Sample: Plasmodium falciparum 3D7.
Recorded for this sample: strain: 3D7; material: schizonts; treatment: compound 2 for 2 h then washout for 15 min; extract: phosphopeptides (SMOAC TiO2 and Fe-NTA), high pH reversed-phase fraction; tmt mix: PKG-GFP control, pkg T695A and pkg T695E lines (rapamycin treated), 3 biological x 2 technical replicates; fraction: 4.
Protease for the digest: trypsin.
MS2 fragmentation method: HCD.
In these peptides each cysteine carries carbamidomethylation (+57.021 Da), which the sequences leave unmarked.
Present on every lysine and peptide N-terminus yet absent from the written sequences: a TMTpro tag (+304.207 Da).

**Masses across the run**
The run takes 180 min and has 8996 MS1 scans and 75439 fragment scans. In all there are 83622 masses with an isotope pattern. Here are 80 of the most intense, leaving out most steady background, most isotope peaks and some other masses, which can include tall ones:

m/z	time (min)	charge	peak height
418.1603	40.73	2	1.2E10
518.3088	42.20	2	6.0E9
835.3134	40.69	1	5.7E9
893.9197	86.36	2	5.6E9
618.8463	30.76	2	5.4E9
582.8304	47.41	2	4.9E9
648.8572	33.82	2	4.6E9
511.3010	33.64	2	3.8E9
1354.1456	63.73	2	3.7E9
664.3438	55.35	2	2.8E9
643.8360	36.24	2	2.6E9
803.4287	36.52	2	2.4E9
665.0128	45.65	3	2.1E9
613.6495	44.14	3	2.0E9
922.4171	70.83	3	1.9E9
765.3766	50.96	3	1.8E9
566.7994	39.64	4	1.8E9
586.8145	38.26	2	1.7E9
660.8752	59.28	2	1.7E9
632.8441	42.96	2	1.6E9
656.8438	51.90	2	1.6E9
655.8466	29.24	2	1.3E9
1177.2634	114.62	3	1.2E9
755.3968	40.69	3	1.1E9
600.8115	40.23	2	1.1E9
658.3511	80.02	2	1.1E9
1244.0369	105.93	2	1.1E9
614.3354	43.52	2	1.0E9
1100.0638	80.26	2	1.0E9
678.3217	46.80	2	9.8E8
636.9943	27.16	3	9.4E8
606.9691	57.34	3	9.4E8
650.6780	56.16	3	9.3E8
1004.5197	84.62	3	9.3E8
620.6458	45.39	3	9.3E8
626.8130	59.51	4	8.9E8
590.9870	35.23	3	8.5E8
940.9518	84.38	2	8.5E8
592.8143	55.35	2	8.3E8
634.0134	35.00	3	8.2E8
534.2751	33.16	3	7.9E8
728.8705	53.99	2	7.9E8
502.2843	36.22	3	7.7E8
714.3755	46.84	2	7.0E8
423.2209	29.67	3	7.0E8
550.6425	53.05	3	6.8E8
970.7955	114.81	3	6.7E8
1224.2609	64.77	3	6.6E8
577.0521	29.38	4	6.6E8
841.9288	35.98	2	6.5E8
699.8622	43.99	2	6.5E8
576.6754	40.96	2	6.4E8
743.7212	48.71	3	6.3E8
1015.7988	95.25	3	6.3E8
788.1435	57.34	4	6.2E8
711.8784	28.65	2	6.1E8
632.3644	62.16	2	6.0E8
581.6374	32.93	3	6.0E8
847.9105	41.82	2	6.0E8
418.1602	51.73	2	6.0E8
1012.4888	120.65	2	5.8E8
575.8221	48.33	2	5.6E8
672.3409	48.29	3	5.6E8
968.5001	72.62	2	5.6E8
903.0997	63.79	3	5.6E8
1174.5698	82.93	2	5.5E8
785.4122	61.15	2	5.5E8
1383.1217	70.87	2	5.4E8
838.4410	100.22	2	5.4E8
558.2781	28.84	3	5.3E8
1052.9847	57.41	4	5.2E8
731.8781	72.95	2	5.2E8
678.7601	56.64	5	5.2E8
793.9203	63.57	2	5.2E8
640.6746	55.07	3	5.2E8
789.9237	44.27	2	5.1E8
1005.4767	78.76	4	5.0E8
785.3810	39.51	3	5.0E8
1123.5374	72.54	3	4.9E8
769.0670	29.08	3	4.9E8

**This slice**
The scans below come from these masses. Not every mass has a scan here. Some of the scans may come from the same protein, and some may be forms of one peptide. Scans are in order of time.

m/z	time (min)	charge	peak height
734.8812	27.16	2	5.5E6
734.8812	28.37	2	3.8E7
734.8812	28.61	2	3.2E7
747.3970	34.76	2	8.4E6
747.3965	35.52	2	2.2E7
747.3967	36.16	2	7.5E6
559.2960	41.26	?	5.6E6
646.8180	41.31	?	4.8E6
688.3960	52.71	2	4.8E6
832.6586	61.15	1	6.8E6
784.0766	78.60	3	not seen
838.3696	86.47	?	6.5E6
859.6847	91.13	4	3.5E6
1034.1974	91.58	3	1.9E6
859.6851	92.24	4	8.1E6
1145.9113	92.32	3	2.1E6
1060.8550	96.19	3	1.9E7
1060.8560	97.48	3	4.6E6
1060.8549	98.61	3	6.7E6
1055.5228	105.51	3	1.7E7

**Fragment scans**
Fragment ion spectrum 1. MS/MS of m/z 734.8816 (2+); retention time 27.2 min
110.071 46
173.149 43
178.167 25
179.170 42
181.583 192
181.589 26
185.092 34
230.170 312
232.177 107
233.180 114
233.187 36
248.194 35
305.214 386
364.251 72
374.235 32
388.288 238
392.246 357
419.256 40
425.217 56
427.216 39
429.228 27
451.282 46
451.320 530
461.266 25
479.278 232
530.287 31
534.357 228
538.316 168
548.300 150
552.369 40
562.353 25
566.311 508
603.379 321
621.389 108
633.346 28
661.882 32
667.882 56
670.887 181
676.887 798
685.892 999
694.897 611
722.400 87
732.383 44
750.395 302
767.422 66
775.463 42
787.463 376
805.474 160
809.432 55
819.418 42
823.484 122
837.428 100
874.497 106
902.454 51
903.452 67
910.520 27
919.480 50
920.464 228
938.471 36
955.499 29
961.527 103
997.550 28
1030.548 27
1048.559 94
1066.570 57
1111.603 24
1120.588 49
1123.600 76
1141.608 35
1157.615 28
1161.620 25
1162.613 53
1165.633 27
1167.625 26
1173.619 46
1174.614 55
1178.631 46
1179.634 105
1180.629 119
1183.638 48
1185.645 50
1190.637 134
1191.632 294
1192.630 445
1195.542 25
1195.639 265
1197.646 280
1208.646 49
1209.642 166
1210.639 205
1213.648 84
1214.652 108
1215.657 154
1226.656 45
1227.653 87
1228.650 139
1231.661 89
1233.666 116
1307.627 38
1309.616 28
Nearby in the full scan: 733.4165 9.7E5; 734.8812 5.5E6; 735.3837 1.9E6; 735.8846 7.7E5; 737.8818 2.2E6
Peptide candidates: {"SSSPSST[+79.9663]K": "90%", "SSSPSS[+79.9663]TK": "5%"}
Too few site-determining ions to place the modification firmly.
Protein: Rhoptry-associated protein 1 (PF3D7_1410400, Q8ILZ1)
Peak identities for the leading candidate:
m/z 305.214: tag ion
m/z 364.251: a1
m/z 392.246: b1
m/z 451.282: a2
m/z 451.320: y1
m/z 461.266: b2-H2O
m/z 479.278: b2
m/z 534.357: y2-H3PO4
m/z 538.316: a3
m/z 548.300: b3-H2O
m/z 566.311: b3
m/z 621.389: y3-H3PO4
m/z 685.892: prec-H3PO4^2
m/z 722.400: a5
m/z 732.383: b5-H2O
m/z 750.395: b5
m/z 805.474: y5-H3PO4
m/z 809.432: a6
m/z 819.418: b6-H2O
m/z 837.428: b6
m/z 903.452: y5
m/z 920.464: b7-H3PO4

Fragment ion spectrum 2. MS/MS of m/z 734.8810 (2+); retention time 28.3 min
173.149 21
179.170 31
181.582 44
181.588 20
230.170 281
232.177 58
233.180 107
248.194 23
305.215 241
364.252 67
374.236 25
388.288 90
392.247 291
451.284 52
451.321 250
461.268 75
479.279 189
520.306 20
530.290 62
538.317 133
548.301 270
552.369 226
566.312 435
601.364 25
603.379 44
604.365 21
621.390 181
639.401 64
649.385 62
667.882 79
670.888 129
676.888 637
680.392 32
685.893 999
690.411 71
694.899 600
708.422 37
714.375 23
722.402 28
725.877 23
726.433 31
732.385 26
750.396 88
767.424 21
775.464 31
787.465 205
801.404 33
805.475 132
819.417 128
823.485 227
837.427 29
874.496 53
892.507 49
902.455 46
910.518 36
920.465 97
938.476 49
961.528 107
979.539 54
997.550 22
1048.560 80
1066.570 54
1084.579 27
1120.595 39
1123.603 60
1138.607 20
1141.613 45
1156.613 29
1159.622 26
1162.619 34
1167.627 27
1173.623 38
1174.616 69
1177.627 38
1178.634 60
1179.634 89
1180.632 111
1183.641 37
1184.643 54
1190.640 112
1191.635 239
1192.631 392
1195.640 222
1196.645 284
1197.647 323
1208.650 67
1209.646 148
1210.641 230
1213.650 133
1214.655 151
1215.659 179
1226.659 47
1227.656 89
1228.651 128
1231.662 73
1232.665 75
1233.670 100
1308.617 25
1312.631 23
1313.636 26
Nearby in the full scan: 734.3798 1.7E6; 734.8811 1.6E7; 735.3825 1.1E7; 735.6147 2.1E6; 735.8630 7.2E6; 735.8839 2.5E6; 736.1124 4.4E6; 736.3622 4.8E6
Same precursor as scan 1. A modification may sit on another residue here, which would move the fragments between the two sites. Shared peaks include that scan's b1, b2 and y1.
Peptide candidates: {"SSS[+79.9663]PSSTK": "60%", "SSSPSS[+79.9663]TK": "30%", "SSSPS[+79.9663]STK": "5%"}
Too few site-determining ions to place the modification firmly.
Protein: Rhoptry-associated protein 1 (PF3D7_1410400, Q8ILZ1)
Peak identities for the leading candidate:
m/z 305.215: tag ion
m/z 364.252: a1
m/z 392.247: b1
m/z 451.284: a2
m/z 451.321: y1
m/z 461.268: b2-H2O
m/z 479.279: b2
m/z 548.301: b3-H3PO4
m/z 552.369: y2
m/z 621.390: y3-H2O
m/z 639.401: y3
m/z 685.893: prec-H3PO4^2
m/z 708.422: y4-H2O
m/z 725.877: prec-H2O^2
m/z 726.433: y4
m/z 732.385: b5-H3PO4
m/z 805.475: y5-H2O
m/z 819.417: b6-H3PO4
m/z 823.485: y5
m/z 892.507: y6-H3PO4
m/z 920.465: b7-H3PO4
m/z 979.539: y7-H3PO4

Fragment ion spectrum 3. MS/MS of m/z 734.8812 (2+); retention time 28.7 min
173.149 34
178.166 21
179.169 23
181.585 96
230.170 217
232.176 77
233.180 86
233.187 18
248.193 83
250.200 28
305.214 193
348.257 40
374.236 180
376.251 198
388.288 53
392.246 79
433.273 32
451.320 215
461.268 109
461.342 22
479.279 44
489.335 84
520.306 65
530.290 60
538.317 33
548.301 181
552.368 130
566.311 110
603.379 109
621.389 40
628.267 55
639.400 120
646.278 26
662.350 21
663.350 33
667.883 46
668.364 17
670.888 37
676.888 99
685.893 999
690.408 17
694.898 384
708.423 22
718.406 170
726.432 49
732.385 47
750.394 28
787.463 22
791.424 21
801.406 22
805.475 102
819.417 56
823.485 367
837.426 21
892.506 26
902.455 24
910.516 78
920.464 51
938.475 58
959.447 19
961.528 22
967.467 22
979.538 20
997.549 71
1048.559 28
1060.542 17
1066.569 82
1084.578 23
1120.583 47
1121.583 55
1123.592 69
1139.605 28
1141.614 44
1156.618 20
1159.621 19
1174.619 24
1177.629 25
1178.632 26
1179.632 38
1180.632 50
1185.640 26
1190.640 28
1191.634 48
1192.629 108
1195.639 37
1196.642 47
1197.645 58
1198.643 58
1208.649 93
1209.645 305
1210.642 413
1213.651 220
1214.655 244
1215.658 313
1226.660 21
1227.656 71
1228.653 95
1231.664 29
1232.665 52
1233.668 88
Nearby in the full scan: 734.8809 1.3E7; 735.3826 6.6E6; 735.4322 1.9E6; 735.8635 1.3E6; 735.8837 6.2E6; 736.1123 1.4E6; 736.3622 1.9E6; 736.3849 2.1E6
The same precursor as scan 1, but 2 min later. A modification may sit on another residue here, which would move the fragments between the two sites. Shared peaks include scan 1's b1, b2 and y1.
Peptide candidates: {"SSS[+79.9663]PSSTK": "60%", "S[+79.9663]SSPSSTK": "25%", "SS[+79.9663]SPSSTK": "15%"}
Too few site-determining ions to place the modification firmly.
Protein: Rhoptry-associated protein 1 (PF3D7_1410400, Q8ILZ1)
Peak identities for the leading candidate:
m/z 305.214: tag ion
m/z 392.246: b1
m/z 451.320: y1
m/z 461.268: b2-H2O
m/z 479.279: b2
m/z 548.301: b3-H3PO4
m/z 552.368: y2
m/z 621.389: y3-H2O
m/z 628.267: b3-H2O
m/z 639.400: y3
m/z 646.278: b3
m/z 685.893: prec-H3PO4^2
m/z 708.423: y4-H2O
m/z 726.432: y4
m/z 732.385: b5-H3PO4
m/z 805.475: y5-H2O
m/z 819.417: b6-H3PO4
m/z 823.485: y5
m/z 892.506: y6-H3PO4
m/z 920.464: b7-H3PO4
m/z 979.538: y7-H3PO4

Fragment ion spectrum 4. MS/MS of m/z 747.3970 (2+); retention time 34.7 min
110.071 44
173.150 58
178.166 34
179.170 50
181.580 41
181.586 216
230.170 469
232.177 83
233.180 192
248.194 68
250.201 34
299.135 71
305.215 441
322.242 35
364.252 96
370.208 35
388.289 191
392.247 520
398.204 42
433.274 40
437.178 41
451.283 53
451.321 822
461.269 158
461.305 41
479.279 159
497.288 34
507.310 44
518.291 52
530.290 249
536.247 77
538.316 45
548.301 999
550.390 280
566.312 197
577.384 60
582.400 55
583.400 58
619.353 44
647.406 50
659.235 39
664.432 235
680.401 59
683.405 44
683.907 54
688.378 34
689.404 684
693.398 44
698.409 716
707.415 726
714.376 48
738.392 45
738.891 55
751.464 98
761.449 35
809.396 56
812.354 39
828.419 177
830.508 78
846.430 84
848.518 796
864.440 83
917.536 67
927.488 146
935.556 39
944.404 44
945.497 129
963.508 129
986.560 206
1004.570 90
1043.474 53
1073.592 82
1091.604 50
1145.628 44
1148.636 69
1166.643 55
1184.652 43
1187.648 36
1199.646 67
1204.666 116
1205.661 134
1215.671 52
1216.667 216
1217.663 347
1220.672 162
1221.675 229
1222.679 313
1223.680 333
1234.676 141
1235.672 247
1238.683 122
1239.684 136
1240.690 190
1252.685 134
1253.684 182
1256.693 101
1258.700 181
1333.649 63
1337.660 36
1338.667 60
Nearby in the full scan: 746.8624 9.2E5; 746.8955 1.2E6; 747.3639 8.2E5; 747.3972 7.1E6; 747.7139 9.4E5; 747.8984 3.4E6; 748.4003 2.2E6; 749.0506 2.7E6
Peptide candidates: {"SSS[+79.9663]PSNVK": "98%"}
Protein: Rhoptry-associated protein 1 (PF3D7_1410400, Q8ILZ1)
Peak identities:
m/z 299.135: PSN internal
m/z 305.215: tag ion
m/z 364.252: a1
m/z 392.247: b1
m/z 398.204: PSNV internal
m/z 451.283: a2
m/z 451.321: y1
m/z 461.269: b2-H2O
m/z 479.279: b2
m/z 548.301: b3-H3PO4
m/z 550.390: y2
m/z 647.406: y3-NH3
m/z 664.432: y3
m/z 698.409: prec-H3PO4^2
m/z 738.392: prec-H2O^2
m/z 738.891: prec-NH3^2
m/z 751.464: y4
m/z 812.354: b5-H2O
m/z 830.508: y5-H2O
m/z 846.430: b6-H3PO4
m/z 848.518: y5
m/z 917.536: y6-H3PO4
m/z 944.404: b6
m/z 945.497: b7-H3PO4
m/z 1004.570: y7-H3PO4
m/z 1043.474: b7

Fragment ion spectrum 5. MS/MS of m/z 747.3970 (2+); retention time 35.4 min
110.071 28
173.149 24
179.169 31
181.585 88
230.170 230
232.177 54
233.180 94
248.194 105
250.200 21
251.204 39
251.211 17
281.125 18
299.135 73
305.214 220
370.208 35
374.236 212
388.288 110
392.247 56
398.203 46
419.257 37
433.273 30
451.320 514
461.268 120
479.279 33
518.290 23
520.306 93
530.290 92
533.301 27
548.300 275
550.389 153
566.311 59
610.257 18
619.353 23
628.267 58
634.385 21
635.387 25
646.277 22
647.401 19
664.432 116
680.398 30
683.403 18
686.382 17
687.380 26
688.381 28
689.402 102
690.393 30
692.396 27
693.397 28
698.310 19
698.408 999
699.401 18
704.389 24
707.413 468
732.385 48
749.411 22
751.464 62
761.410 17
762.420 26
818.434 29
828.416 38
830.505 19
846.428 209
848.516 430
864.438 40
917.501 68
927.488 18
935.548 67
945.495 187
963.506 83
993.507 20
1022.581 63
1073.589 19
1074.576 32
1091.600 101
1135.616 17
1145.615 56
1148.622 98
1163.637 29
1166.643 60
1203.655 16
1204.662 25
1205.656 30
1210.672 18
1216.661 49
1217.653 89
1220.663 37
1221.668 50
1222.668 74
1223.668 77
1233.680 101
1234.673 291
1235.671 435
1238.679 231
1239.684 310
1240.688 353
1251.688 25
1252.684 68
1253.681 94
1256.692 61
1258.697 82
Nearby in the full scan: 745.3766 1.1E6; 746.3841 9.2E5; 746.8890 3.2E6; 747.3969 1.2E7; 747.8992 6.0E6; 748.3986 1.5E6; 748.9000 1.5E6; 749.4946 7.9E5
Same precursor as scan 4. A modification may sit on another residue here, which would move the fragments between the two sites. The peaks in common include scan 4's y1, y2, y3, y4 and y5.
Peptide candidates: {"S[+79.9663]SSPSNVK": "60%", "SSS[+79.9663]PSNVK": "20%", "SS[+79.9663]SPSNVK": "15%"}
Too few site-determining ions to place the modification firmly.
Protein: Rhoptry-associated protein 1 (PF3D7_1410400, Q8ILZ1)
Peak identities for the leading candidate:
m/z 281.125: PSN-H2O internal
m/z 299.135: PSN internal
m/z 305.214: tag ion
m/z 398.203: PSNV internal
m/z 451.320: y1
m/z 461.268: b2-H3PO4
m/z 548.300: b3-H3PO4
m/z 550.389: y2
m/z 628.267: b3-H2O
m/z 646.277: b3
m/z 647.401: y3-NH3
m/z 664.432: y3
m/z 698.408: prec-H3PO4^2
m/z 732.385: b5-H3PO4
m/z 751.464: y4
m/z 830.505: y5-H2O
m/z 846.428: b6-H3PO4
m/z 848.516: y5
m/z 935.548: y6
m/z 945.495: b7-H3PO4
m/z 1022.581: y7

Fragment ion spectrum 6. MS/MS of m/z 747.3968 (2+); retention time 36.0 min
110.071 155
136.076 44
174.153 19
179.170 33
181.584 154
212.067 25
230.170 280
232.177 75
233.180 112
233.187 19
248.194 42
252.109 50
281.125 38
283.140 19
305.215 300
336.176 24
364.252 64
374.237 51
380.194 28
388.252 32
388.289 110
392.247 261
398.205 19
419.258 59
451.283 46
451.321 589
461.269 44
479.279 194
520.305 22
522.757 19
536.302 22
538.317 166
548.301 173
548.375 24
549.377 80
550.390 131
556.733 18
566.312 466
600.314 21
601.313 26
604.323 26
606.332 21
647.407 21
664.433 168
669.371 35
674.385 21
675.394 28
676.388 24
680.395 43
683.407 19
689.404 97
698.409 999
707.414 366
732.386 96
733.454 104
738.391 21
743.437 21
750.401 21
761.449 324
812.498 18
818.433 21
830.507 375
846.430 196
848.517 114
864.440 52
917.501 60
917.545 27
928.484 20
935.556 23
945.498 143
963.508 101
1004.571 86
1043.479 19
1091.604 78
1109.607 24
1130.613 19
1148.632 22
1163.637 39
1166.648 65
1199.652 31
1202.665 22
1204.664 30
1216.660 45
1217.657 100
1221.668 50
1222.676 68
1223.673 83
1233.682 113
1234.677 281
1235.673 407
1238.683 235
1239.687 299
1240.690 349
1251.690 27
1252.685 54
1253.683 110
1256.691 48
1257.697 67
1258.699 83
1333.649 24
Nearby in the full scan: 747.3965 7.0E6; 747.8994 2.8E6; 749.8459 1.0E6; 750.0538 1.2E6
The same precursor as scan 4. A modification may sit on another residue here, which would move the fragments between the two sites. Recurring here: that scan's b1, b2, b7, y1, y2 and y3.
Peptide candidates: {"SSSPS[+79.9663]NVK": "99%"}
Protein: Rhoptry-associated protein 1 (PF3D7_1410400, Q8ILZ1)
Peak identities:
m/z 305.215: tag ion
m/z 364.252: a1
m/z 392.247: b1
m/z 451.283: a2
m/z 451.321: y1
m/z 461.269: b2-H2O
m/z 479.279: b2
m/z 538.317: a3
m/z 548.301: b3-H2O
m/z 550.390: y2
m/z 566.312: b3
m/z 647.407: y3-NH3
m/z 664.433: y3
m/z 698.409: prec-H3PO4^2
m/z 732.386: b5-H3PO4
m/z 733.454: y4-H3PO4
m/z 738.391: prec-H2O^2
m/z 830.507: y5-H3PO4
m/z 846.430: b6-H3PO4
m/z 917.545: y6-H3PO4
m/z 928.484: y5
m/z 945.498: b7-H3PO4
m/z 1004.571: y7-H3PO4
m/z 1043.479: b7

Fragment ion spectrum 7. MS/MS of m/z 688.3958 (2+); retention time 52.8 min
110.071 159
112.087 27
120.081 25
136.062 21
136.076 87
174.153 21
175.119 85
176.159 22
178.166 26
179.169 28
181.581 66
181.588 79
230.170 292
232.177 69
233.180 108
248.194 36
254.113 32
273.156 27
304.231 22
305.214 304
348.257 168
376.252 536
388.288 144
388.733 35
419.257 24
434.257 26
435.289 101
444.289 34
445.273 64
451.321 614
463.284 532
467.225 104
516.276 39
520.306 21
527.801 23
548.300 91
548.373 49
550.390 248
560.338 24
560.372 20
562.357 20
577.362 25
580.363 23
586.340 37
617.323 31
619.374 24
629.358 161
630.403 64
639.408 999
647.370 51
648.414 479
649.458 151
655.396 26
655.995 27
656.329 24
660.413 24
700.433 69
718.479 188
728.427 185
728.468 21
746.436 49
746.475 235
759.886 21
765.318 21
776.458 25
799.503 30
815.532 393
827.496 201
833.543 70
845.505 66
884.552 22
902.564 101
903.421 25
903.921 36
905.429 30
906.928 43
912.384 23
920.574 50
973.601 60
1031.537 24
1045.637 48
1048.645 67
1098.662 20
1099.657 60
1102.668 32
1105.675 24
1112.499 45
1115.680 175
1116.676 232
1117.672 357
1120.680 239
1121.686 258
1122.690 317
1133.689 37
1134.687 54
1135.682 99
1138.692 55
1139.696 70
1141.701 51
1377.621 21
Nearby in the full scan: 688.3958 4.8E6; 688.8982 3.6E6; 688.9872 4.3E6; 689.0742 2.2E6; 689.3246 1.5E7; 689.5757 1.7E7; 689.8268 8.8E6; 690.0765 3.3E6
Peptide candidates: {"ASPS[+79.9663]VVK": "99%"}
Protein: Rhoptry-associated protein 1 (PF3D7_1410400, Q8ILZ1)
Peak identities:
m/z 305.214: tag ion
m/z 348.257: a1
m/z 376.252: b1
m/z 435.289: a2
m/z 445.273: b2-H2O
m/z 451.321: y1
m/z 463.284: b2
m/z 550.390: y2
m/z 560.338: b3
m/z 629.358: b4-H3PO4
m/z 639.408: prec-H3PO4^2
m/z 649.458: y3
m/z 718.479: y4-H3PO4
m/z 728.427: b5-H3PO4
m/z 815.532: y5-H3PO4
m/z 827.496: b6-H3PO4
m/z 902.564: y6-H3PO4

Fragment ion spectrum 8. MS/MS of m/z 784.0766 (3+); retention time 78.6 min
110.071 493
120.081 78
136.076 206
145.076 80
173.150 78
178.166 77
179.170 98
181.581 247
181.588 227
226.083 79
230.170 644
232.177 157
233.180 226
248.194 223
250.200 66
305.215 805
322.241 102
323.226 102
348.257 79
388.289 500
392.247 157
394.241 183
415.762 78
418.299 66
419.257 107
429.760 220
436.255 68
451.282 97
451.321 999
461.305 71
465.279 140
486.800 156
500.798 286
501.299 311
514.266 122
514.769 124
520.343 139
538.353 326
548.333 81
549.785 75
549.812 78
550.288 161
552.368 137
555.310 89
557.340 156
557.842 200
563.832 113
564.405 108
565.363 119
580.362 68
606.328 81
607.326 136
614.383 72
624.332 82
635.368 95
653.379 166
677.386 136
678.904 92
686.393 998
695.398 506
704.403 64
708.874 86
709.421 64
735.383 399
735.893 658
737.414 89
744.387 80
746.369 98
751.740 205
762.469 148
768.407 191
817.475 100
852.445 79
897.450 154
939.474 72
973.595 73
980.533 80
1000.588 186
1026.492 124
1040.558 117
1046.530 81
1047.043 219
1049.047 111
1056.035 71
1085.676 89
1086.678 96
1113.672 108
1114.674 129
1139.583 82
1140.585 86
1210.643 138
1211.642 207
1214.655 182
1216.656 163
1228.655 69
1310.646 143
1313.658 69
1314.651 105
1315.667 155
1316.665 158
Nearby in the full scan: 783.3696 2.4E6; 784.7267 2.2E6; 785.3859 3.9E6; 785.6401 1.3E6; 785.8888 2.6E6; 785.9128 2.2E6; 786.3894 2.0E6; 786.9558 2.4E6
Peptide candidates: {"VRSAS[+79.9663]AAAILEEDDSK": "90%", "VRS[+79.9663]ASAAAILEEDDSK": "5%"}
Too few site-determining ions to place the modification firmly.
Protein: Rhoptry-associated protein 1 (PF3D7_1410400, Q8ILZ1)
Peak identities for the leading candidate:
m/z 305.215: tag ion
m/z 394.241: b5-H3PO4^2
m/z 429.760: b6-H3PO4^2
m/z 451.321: y1
m/z 465.279: b7-H3PO4^2
m/z 500.798: b8-H3PO4^2
m/z 501.299: b8-H3PO4^2+i
m/z 514.266: b7^2
m/z 514.769: b7^2+i
m/z 520.343: y2-H2O
m/z 538.353: y2
m/z 549.785: b8^2
m/z 557.340: b9-H3PO4^2
m/z 557.842: b9-H3PO4^2+i
m/z 606.328: b9^2
m/z 635.368: y3-H2O
m/z 653.379: y3
m/z 768.407: y4
m/z 897.450: y5
m/z 1000.588: b8-H3PO4
m/z 1026.492: y6
m/z 1113.672: b9-H3PO4
m/z 1114.674: b9-H3PO4+i
m/z 1139.583: y7
m/z 1140.585: y7+i
m/z 1211.642: b9

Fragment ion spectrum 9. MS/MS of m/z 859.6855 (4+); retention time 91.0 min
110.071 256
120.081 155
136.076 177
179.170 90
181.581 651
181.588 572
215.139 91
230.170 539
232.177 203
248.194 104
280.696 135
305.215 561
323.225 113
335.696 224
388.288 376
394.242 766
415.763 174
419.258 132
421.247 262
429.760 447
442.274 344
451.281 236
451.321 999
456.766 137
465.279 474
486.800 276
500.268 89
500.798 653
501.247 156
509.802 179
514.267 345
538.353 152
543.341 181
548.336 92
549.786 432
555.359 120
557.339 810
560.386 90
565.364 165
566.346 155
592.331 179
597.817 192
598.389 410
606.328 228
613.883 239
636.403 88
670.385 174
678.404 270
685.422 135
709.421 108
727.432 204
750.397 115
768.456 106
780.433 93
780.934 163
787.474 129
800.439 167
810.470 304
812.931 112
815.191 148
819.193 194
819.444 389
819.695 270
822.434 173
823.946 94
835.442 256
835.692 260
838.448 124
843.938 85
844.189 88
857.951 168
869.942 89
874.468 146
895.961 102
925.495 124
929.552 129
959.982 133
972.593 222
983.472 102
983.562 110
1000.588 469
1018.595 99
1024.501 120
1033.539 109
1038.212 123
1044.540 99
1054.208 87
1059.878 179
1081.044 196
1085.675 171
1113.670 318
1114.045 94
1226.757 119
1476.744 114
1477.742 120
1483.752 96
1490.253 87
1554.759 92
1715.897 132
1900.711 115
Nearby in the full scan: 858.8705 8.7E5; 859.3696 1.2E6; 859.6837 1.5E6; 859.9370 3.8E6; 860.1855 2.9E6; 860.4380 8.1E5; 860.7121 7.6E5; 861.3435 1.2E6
Relative to scan 8, the neutral mass is about 1085.50 Da heavier. Recurring here: scan 8's b7^2, b8^2, b9^2 and y1.
Peptide candidates: {"VRSAS[+79.9663]AAAILEEDDSKDDM[+15.9949]EFK": "90%", "VRS[+79.9663]ASAAAILEEDDSKDDM[+15.9949]EFK": "10%"}
Too few site-determining ions to place the modification firmly.
Protein: Rhoptry-associated protein 1 (PF3D7_1410400, Q8ILZ1)
Peak identities for the leading candidate:
m/z 120.081: imm F
m/z 280.696: b2^2
m/z 305.215: tag ion
m/z 394.242: b5-H3PO4^2
m/z 429.760: b6-H3PO4^2
m/z 451.321: y1
m/z 465.279: b7-H3PO4^2
m/z 500.798: b8-H3PO4^2
m/z 514.267: b7^2
m/z 548.336: KD internal
m/z 549.786: b8^2
m/z 557.339: b9-H3PO4^2
m/z 560.386: b2
m/z 597.817: b9-NH3^2
m/z 598.389: y2
m/z 606.328: b9^2
m/z 613.883: b10-H3PO4^2
m/z 678.404: b11-H3PO4^2
m/z 709.421: y3-H2O
m/z 727.432: y3
m/z 750.397: DDSK internal
m/z 787.474: b5-H3PO4
m/z 800.439: b13-H3PO4^2
m/z 810.470: y4-CH4SO
m/z 857.951: b14-H3PO4^2
m/z 869.942: y9^2
m/z 874.468: y4
m/z 925.495: y5-CH4SO
m/z 929.552: b7-H3PO4
m/z 983.472: y11-NH3^2
m/z 1000.588: b8-H3PO4
m/z 1113.670: b9-H3PO4
m/z 1226.757: b10-H3PO4

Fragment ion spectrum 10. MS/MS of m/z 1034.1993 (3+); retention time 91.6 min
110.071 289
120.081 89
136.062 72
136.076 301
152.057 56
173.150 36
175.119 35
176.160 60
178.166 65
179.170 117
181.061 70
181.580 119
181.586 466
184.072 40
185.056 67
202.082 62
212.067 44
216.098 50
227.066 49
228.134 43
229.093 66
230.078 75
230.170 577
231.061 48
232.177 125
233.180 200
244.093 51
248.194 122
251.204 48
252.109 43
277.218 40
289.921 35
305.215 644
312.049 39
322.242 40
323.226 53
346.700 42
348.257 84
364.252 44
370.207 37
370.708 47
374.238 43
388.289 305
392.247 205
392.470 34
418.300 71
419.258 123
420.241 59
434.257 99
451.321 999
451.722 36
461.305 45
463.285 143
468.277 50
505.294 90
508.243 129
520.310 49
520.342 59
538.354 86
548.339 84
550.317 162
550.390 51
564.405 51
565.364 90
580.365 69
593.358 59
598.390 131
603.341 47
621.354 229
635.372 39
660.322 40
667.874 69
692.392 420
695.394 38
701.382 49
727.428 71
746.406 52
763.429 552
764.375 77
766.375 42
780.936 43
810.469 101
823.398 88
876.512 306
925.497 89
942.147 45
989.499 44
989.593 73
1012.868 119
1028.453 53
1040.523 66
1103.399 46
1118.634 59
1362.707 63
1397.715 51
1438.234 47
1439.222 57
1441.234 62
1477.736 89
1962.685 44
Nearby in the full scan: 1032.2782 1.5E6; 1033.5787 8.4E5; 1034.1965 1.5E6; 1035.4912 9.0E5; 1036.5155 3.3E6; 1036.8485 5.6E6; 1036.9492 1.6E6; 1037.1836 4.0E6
Compared with scan 9, this peptide measures about 335.14 Da lighter. The peaks in common include that scan's y1, y2 and y3.
Peptide candidates: {"SASAAAILEEDDSKDDM[+15.9949]EFK": "99%"}
Protein: Rhoptry-associated protein 1 (PF3D7_1410400, Q8ILZ1)
Peak identities:
m/z 120.081: imm F
m/z 305.215: tag ion
m/z 364.252: a1
m/z 392.247: b1
m/z 451.321: y1
m/z 463.285: b2
m/z 550.317: b3
m/z 593.358: a4
m/z 598.390: y2
m/z 603.341: b4-H2O
m/z 621.354: b4
m/z 635.372: DSK internal
m/z 692.392: b5
m/z 727.428: y3
m/z 763.429: b6
m/z 810.469: y4-CH4SO
m/z 876.512: b7
m/z 925.497: y5-CH4SO
m/z 989.499: y5
m/z 989.593: b8
m/z 1012.868: prec-CH4SO^3
m/z 1040.523: y6-CH4SO
m/z 1118.634: b9
m/z 1362.707: b11
m/z 1477.736: b12

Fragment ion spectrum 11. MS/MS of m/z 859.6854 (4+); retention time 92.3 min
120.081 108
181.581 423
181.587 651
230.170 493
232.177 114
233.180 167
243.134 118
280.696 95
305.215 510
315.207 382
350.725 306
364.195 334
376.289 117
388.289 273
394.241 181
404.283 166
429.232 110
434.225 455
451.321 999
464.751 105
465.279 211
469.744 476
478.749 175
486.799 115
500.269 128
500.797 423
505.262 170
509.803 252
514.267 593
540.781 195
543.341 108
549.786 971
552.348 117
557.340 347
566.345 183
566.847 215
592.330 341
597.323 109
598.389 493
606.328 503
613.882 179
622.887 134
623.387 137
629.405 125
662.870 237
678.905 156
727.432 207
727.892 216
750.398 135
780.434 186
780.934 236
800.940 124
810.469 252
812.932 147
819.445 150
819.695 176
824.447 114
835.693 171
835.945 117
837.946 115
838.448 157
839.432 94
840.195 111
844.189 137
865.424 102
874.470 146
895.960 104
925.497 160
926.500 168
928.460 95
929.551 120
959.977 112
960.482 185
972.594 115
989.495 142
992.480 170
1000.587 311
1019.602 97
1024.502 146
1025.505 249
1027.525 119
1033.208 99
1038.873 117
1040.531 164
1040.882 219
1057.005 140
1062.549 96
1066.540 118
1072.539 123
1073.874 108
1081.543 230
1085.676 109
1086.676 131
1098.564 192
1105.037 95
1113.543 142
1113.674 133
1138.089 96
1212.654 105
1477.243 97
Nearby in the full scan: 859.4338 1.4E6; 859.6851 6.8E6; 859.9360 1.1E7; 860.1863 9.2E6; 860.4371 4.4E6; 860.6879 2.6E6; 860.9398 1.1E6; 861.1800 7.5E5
The same precursor as scan 9. A modification may sit on another residue here, which would move the fragments between the two sites. The peaks in common include scan 9's b2^2, b7^2, b8^2, b9^2, y1, y2, y3 and y4.
Peptide candidates: {"VRS[+79.9663]ASAAAILEEDDSKDDM[+15.9949]EFK": "99%"}
Protein: Rhoptry-associated protein 1 (PF3D7_1410400, Q8ILZ1)
Peak identities:
m/z 120.081: imm F
m/z 243.134: LE internal
m/z 280.696: b2^2
m/z 305.215: tag ion
m/z 315.207: b3-H3PO4^2
m/z 350.725: b4-H3PO4^2
m/z 364.195: b3^2
m/z 376.289: a1
m/z 394.241: b5-H3PO4^2
m/z 404.283: b1
m/z 434.225: b5-H2O^2
m/z 451.321: y1
m/z 465.279: b7-H3PO4^2
m/z 469.744: b6-H2O^2
m/z 478.749: b6^2
m/z 500.797: b8-H3PO4^2
m/z 505.262: b7-H2O^2
m/z 514.267: b7^2
m/z 540.781: b8-H2O^2
m/z 549.786: b8^2
m/z 557.340: b9-H3PO4^2
m/z 597.323: b9-H2O^2
m/z 598.389: y2
m/z 606.328: b9^2
m/z 613.882: b10-H3PO4^2
m/z 629.405: b3-H3PO4
m/z 662.870: b10^2
m/z 727.432: y3
m/z 750.398: DDSK internal
m/z 810.469: y4-CH4SO
m/z 874.470: y4
m/z 925.497: y5-CH4SO
m/z 926.500: y5-CH4SO+i
m/z 929.551: b7-H3PO4
m/z 989.495: y5
m/z 1000.587: b8-H3PO4
m/z 1027.525: b7
m/z 1081.543: b8-NH3
m/z 1098.564: b8
m/z 1113.674: b9-H3PO4

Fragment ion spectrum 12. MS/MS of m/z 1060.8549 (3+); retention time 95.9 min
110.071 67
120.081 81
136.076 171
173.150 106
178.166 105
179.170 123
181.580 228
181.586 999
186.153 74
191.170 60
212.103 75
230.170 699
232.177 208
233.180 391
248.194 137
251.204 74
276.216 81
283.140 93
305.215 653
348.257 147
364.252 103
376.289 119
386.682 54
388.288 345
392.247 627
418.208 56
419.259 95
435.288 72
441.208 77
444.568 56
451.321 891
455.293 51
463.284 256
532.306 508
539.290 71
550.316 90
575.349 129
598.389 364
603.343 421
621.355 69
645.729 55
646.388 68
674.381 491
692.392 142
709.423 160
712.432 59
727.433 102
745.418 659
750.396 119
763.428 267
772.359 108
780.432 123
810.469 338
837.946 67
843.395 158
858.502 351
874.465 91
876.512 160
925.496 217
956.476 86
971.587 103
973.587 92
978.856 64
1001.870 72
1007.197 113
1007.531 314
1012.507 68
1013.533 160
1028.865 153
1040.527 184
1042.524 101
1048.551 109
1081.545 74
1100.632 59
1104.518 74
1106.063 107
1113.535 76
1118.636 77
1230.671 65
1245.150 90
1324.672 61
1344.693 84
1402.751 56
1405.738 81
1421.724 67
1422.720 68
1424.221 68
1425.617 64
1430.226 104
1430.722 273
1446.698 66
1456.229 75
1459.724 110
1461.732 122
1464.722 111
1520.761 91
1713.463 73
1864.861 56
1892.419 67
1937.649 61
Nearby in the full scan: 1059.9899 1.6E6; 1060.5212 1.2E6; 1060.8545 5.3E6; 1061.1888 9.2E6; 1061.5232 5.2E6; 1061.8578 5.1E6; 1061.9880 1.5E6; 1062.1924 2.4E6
Compared with scan 10, this peptide measures about 79.97 Da heavier. The peaks in common include that scan's b1, b2, y1, y2 and y3. Shifted by that mass: scan 10's b5 to 772.359, b6 to 843.395, b7 to 956.476.
Peptide candidates: {"SAS[+79.9663]AAAILEEDDSKDDM[+15.9949]EFK": "99%"}
Protein: Rhoptry-associated protein 1 (PF3D7_1410400, Q8ILZ1)
Peak identities:
m/z 120.081: imm F
m/z 305.215: tag ion
m/z 364.252: a1
m/z 392.247: b1
m/z 435.288: a2
m/z 451.321: y1
m/z 463.284: b2
m/z 532.306: b3-H3PO4
m/z 598.389: y2
m/z 603.343: b4-H3PO4
m/z 674.381: b5-H3PO4
m/z 709.423: y3-H2O
m/z 727.433: y3
m/z 745.418: b6-H3PO4
m/z 750.396: DDSK internal
m/z 772.359: b5
m/z 810.469: y4-CH4SO
m/z 843.395: b6
m/z 858.502: b7-H3PO4
m/z 874.465: y4
m/z 925.496: y5-CH4SO
m/z 956.476: b7
m/z 971.587: b8-H3PO4
m/z 1040.527: y6-CH4SO
m/z 1100.632: b9-H3PO4
m/z 1104.518: y6
m/z 1344.693: b11-H3PO4
m/z 1459.724: b12-H3PO4

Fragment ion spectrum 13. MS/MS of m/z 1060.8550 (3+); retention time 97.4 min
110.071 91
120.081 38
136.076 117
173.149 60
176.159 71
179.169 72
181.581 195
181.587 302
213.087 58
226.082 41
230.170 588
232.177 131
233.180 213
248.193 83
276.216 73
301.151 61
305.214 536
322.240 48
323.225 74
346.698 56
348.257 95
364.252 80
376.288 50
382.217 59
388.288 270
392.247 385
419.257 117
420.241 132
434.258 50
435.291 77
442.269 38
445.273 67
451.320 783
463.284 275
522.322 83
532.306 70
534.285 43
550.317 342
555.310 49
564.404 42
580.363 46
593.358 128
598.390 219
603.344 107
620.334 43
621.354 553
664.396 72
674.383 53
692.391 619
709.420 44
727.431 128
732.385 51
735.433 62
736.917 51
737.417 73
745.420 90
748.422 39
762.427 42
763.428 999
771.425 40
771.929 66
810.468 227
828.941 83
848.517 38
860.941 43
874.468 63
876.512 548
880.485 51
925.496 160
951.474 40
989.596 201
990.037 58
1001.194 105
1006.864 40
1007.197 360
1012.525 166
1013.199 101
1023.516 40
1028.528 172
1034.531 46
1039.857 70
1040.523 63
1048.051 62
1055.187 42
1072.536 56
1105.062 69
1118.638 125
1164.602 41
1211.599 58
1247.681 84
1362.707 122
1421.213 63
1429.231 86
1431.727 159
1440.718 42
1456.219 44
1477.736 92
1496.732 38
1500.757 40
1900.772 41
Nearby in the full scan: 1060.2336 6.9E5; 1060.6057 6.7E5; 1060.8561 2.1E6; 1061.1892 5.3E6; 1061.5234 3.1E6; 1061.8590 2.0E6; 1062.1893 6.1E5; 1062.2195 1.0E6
Same precursor as scan 12. A modification may sit on another residue here, which would move the fragments between the two sites. Shared peaks include that scan's b1, b2, y1, y2, y3 and y4.
Peptide candidates: {"SASAAAILEEDDS[+79.9663]KDDM[+15.9949]EFK": "99%"}
Protein: Rhoptry-associated protein 1 (PF3D7_1410400, Q8ILZ1)
Peak identities:
m/z 120.081: imm F
m/z 301.151: ASAA internal
m/z 305.214: tag ion
m/z 364.252: a1
m/z 392.247: b1
m/z 435.291: a2
m/z 445.273: b2-H2O
m/z 451.320: y1
m/z 463.284: b2
m/z 522.322: a3
m/z 532.306: b3-H2O
m/z 550.317: b3
m/z 593.358: a4
m/z 598.390: y2
m/z 603.344: b4-H2O
m/z 621.354: b4
m/z 664.396: a5
m/z 674.383: b5-H2O
m/z 692.391: b5
m/z 709.420: y3-H2O
m/z 727.431: y3
m/z 735.433: a6
m/z 745.420: b6-H2O
m/z 763.428: b6
m/z 810.468: y4-CH4SO
m/z 848.517: a7
m/z 860.941: y9-H3PO4^2
m/z 874.468: y4
m/z 876.512: b7
m/z 925.496: y5-CH4SO
m/z 989.596: b8
m/z 990.037: b14-H3PO4^2
m/z 1040.523: y6-CH4SO
m/z 1055.187: prec-NH3^3
m/z 1105.062: b16-H3PO4^2
m/z 1118.638: b9
m/z 1247.681: b10
m/z 1362.707: b11
m/z 1477.736: b12

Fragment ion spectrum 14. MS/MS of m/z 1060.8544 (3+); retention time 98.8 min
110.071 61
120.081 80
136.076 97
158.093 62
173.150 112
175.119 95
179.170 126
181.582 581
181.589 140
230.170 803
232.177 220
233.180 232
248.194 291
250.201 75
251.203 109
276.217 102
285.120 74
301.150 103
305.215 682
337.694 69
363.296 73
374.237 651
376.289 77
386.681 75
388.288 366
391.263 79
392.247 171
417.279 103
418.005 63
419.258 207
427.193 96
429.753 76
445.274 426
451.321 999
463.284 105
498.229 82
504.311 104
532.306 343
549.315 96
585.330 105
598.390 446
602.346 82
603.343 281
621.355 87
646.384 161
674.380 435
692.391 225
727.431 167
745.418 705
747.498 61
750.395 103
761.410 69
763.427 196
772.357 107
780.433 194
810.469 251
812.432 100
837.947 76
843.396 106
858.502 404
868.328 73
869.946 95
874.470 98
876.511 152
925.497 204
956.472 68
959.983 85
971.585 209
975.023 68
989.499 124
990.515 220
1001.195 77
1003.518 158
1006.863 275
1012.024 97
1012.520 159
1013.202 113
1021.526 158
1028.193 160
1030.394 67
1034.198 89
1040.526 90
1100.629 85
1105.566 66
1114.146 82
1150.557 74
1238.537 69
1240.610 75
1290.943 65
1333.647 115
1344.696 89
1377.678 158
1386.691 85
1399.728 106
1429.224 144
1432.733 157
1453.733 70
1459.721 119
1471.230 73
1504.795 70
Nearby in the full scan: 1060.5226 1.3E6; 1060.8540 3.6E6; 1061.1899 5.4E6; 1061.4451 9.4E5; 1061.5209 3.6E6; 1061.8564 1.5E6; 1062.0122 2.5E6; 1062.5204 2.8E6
Same precursor as scan 12, but 3 min later. Recurring here: scan 12's b2, b5, b6, b7, y1, y2, y3 and y4.
Peptide candidates: {"SAS[+79.9663]AAAILEEDDSKDDM[+15.9949]EFK": "90%", "S[+79.9663]ASAAAILEEDDSKDDM[+15.9949]EFK": "10%"}
Too few site-determining ions to place the modification firmly.
Protein: Rhoptry-associated protein 1 (PF3D7_1410400, Q8ILZ1)
Peak identities for the leading candidate:
m/z 120.081: imm F
m/z 305.215: tag ion
m/z 392.247: b1
m/z 445.274: b2-H2O
m/z 451.321: y1
m/z 463.284: b2
m/z 532.306: b3-H3PO4
m/z 598.390: y2
m/z 603.343: b4-H3PO4
m/z 674.380: b5-H3PO4
m/z 727.431: y3
m/z 745.418: b6-H3PO4
m/z 750.395: DDSK internal
m/z 772.357: b5
m/z 780.433: y8-CH4SO^2
m/z 810.469: y4-CH4SO
m/z 812.432: y8^2
m/z 837.947: y9-CH4SO^2
m/z 843.396: b6
m/z 858.502: b7-H3PO4
m/z 869.946: y9^2
m/z 874.470: y4
m/z 925.497: y5-CH4SO
m/z 956.472: b7
m/z 971.585: b8-H3PO4
m/z 989.499: y5
m/z 1028.193: prec-H3PO4^3
m/z 1040.526: y6-CH4SO
m/z 1100.629: b9-H3PO4
m/z 1344.696: b11-H3PO4
m/z 1459.721: b12-H3PO4

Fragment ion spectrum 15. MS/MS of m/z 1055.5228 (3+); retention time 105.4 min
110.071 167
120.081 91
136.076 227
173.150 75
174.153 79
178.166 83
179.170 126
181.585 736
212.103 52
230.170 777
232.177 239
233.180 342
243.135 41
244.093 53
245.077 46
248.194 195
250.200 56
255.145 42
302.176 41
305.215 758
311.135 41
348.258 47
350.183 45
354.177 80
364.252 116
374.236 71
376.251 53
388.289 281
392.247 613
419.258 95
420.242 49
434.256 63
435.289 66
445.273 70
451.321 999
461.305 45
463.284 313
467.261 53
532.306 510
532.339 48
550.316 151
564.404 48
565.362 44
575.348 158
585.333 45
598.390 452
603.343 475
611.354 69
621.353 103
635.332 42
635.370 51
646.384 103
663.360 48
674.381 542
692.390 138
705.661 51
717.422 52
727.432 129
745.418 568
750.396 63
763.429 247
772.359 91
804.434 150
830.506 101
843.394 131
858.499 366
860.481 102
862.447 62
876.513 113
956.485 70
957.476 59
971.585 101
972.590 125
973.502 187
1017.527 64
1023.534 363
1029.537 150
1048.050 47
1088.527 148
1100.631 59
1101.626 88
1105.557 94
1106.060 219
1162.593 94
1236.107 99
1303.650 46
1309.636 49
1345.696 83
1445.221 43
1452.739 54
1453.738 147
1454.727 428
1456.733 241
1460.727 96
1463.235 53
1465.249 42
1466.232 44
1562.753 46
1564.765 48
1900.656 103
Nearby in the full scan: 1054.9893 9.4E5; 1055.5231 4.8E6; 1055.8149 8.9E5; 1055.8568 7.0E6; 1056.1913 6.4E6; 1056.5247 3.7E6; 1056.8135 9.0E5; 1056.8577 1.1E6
Relative to scan 14, the neutral mass is about 15.99 Da lighter. The peaks in common include that scan's b1, b2, b5, b6, b7, y1, y2 and y3. Shifted by that mass, divided by the ion's charge: that scan's y5 to 973.502, y8^2 to 804.434.
Peptide candidates: {"SAS[+79.9663]AAAILEEDDSKDDMEFK": "99%"}
Protein: Rhoptry-associated protein 1 (PF3D7_1410400, Q8ILZ1)
Peak identities:
m/z 120.081: imm F
m/z 305.215: tag ion
m/z 364.252: a1
m/z 392.247: b1
m/z 435.289: a2
m/z 445.273: b2-H2O
m/z 451.321: y1
m/z 463.284: b2
m/z 532.306: b3-H3PO4
m/z 598.390: y2
m/z 603.343: b4-H3PO4
m/z 635.370: DSK internal
m/z 663.360: KDD internal
m/z 674.381: b5-H3PO4
m/z 727.432: y3
m/z 745.418: b6-H3PO4
m/z 750.396: DDSK internal
m/z 772.359: b5
m/z 804.434: y8^2
m/z 843.394: b6
m/z 858.499: b7-H3PO4
m/z 956.485: b7
m/z 971.585: b8-H3PO4
m/z 973.502: y5
m/z 1088.527: y6
m/z 1100.631: b9-H3PO4
m/z 1309.636: b10-H2O

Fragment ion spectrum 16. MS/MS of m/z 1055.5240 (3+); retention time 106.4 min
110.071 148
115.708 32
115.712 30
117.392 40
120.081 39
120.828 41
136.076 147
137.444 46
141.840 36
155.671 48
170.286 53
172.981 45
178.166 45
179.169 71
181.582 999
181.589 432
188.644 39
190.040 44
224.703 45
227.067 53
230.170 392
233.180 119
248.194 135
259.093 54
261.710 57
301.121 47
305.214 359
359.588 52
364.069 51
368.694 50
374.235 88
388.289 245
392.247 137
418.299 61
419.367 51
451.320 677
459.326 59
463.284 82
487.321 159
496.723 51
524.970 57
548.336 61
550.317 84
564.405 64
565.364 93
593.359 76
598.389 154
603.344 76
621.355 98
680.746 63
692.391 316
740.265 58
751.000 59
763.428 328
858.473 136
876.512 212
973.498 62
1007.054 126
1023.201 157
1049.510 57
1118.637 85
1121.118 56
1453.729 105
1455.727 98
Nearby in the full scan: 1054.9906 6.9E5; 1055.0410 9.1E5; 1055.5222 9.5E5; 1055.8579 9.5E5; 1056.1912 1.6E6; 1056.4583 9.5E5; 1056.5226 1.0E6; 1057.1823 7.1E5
Same precursor as scan 15. A modification may sit on another residue here, which would move the fragments between the two sites. Recurring here: scan 15's b1, b2, y1, y2 and y5.
Peptide candidates: {"SASAAAILEEDDS[+79.9663]KDDMEFK": "99%"}
Protein: Rhoptry-associated protein 1 (PF3D7_1410400, Q8ILZ1)
Peak identities:
m/z 120.081: imm F
m/z 305.214: tag ion
m/z 392.247: b1
m/z 451.320: y1
m/z 463.284: b2
m/z 550.317: b3
m/z 593.359: a4
m/z 598.389: y2
m/z 603.344: b4-H2O
m/z 621.355: b4
m/z 692.391: b5
m/z 763.428: b6
m/z 858.473: y4
m/z 876.512: b7
m/z 973.498: y5
m/z 1118.637: b9

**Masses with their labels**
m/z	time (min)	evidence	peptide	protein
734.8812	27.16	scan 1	SSSPSST[+79.9663]K (site uncertain)	Rhoptry-associated protein 1 (Q8ILZ1)
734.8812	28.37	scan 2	SSS[+79.9663]PSSTK (site uncertain)	Rhoptry-associated protein 1 (Q8ILZ1)
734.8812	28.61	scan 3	SSS[+79.9663]PSSTK (site uncertain)	Rhoptry-associated protein 1 (Q8ILZ1)
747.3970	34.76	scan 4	SSS[+79.9663]PSNVK	Rhoptry-associated protein 1 (Q8ILZ1)
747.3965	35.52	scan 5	S[+79.9663]SSPSNVK (site uncertain)	Rhoptry-associated protein 1 (Q8ILZ1)
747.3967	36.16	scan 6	SSSPS[+79.9663]NVK	Rhoptry-associated protein 1 (Q8ILZ1)
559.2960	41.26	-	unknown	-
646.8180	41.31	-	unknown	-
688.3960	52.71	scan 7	ASPS[+79.9663]VVK	Rhoptry-associated protein 1 (Q8ILZ1)
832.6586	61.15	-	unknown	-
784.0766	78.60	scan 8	VRSAS[+79.9663]AAAILEEDDSK (site uncertain)	Rhoptry-associated protein 1 (Q8ILZ1)
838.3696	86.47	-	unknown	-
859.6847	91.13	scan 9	VRSAS[+79.9663]AAAILEEDDSKDDM[+15.9949]EFK (site uncertain)	Rhoptry-associated protein 1 (Q8ILZ1)
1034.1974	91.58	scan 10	SASAAAILEEDDSKDDM[+15.9949]EFK	Rhoptry-associated protein 1 (Q8ILZ1)
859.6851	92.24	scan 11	VRS[+79.9663]ASAAAILEEDDSKDDM[+15.9949]EFK	Rhoptry-associated protein 1 (Q8ILZ1)
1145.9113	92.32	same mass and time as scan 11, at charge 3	VRS[+79.9663]ASAAAILEEDDSKDDM[+15.9949]EFK	Rhoptry-associated protein 1 (Q8ILZ1)
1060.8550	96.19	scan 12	SAS[+79.9663]AAAILEEDDSKDDM[+15.9949]EFK	Rhoptry-associated protein 1 (Q8ILZ1)
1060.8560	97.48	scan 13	SASAAAILEEDDS[+79.9663]KDDM[+15.9949]EFK	Rhoptry-associated protein 1 (Q8ILZ1)
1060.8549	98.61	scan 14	SAS[+79.9663]AAAILEEDDSKDDM[+15.9949]EFK (site uncertain)	Rhoptry-associated protein 1 (Q8ILZ1)
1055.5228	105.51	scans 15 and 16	SASAAAILEEDDS[+79.9663]KDDMEFK	Rhoptry-associated protein 1 (Q8ILZ1)

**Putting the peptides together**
- Scans 1, 2, 3, 4, 5, 6, 7, 8, 9, 10, 11, 12, 13, 14, 15 and 16: 6 peptides of Rhoptry-associated protein 1 (PF3D7_1410400, Q8ILZ1). These scans cover residues 102-130 and 144-159 of its 782 residues.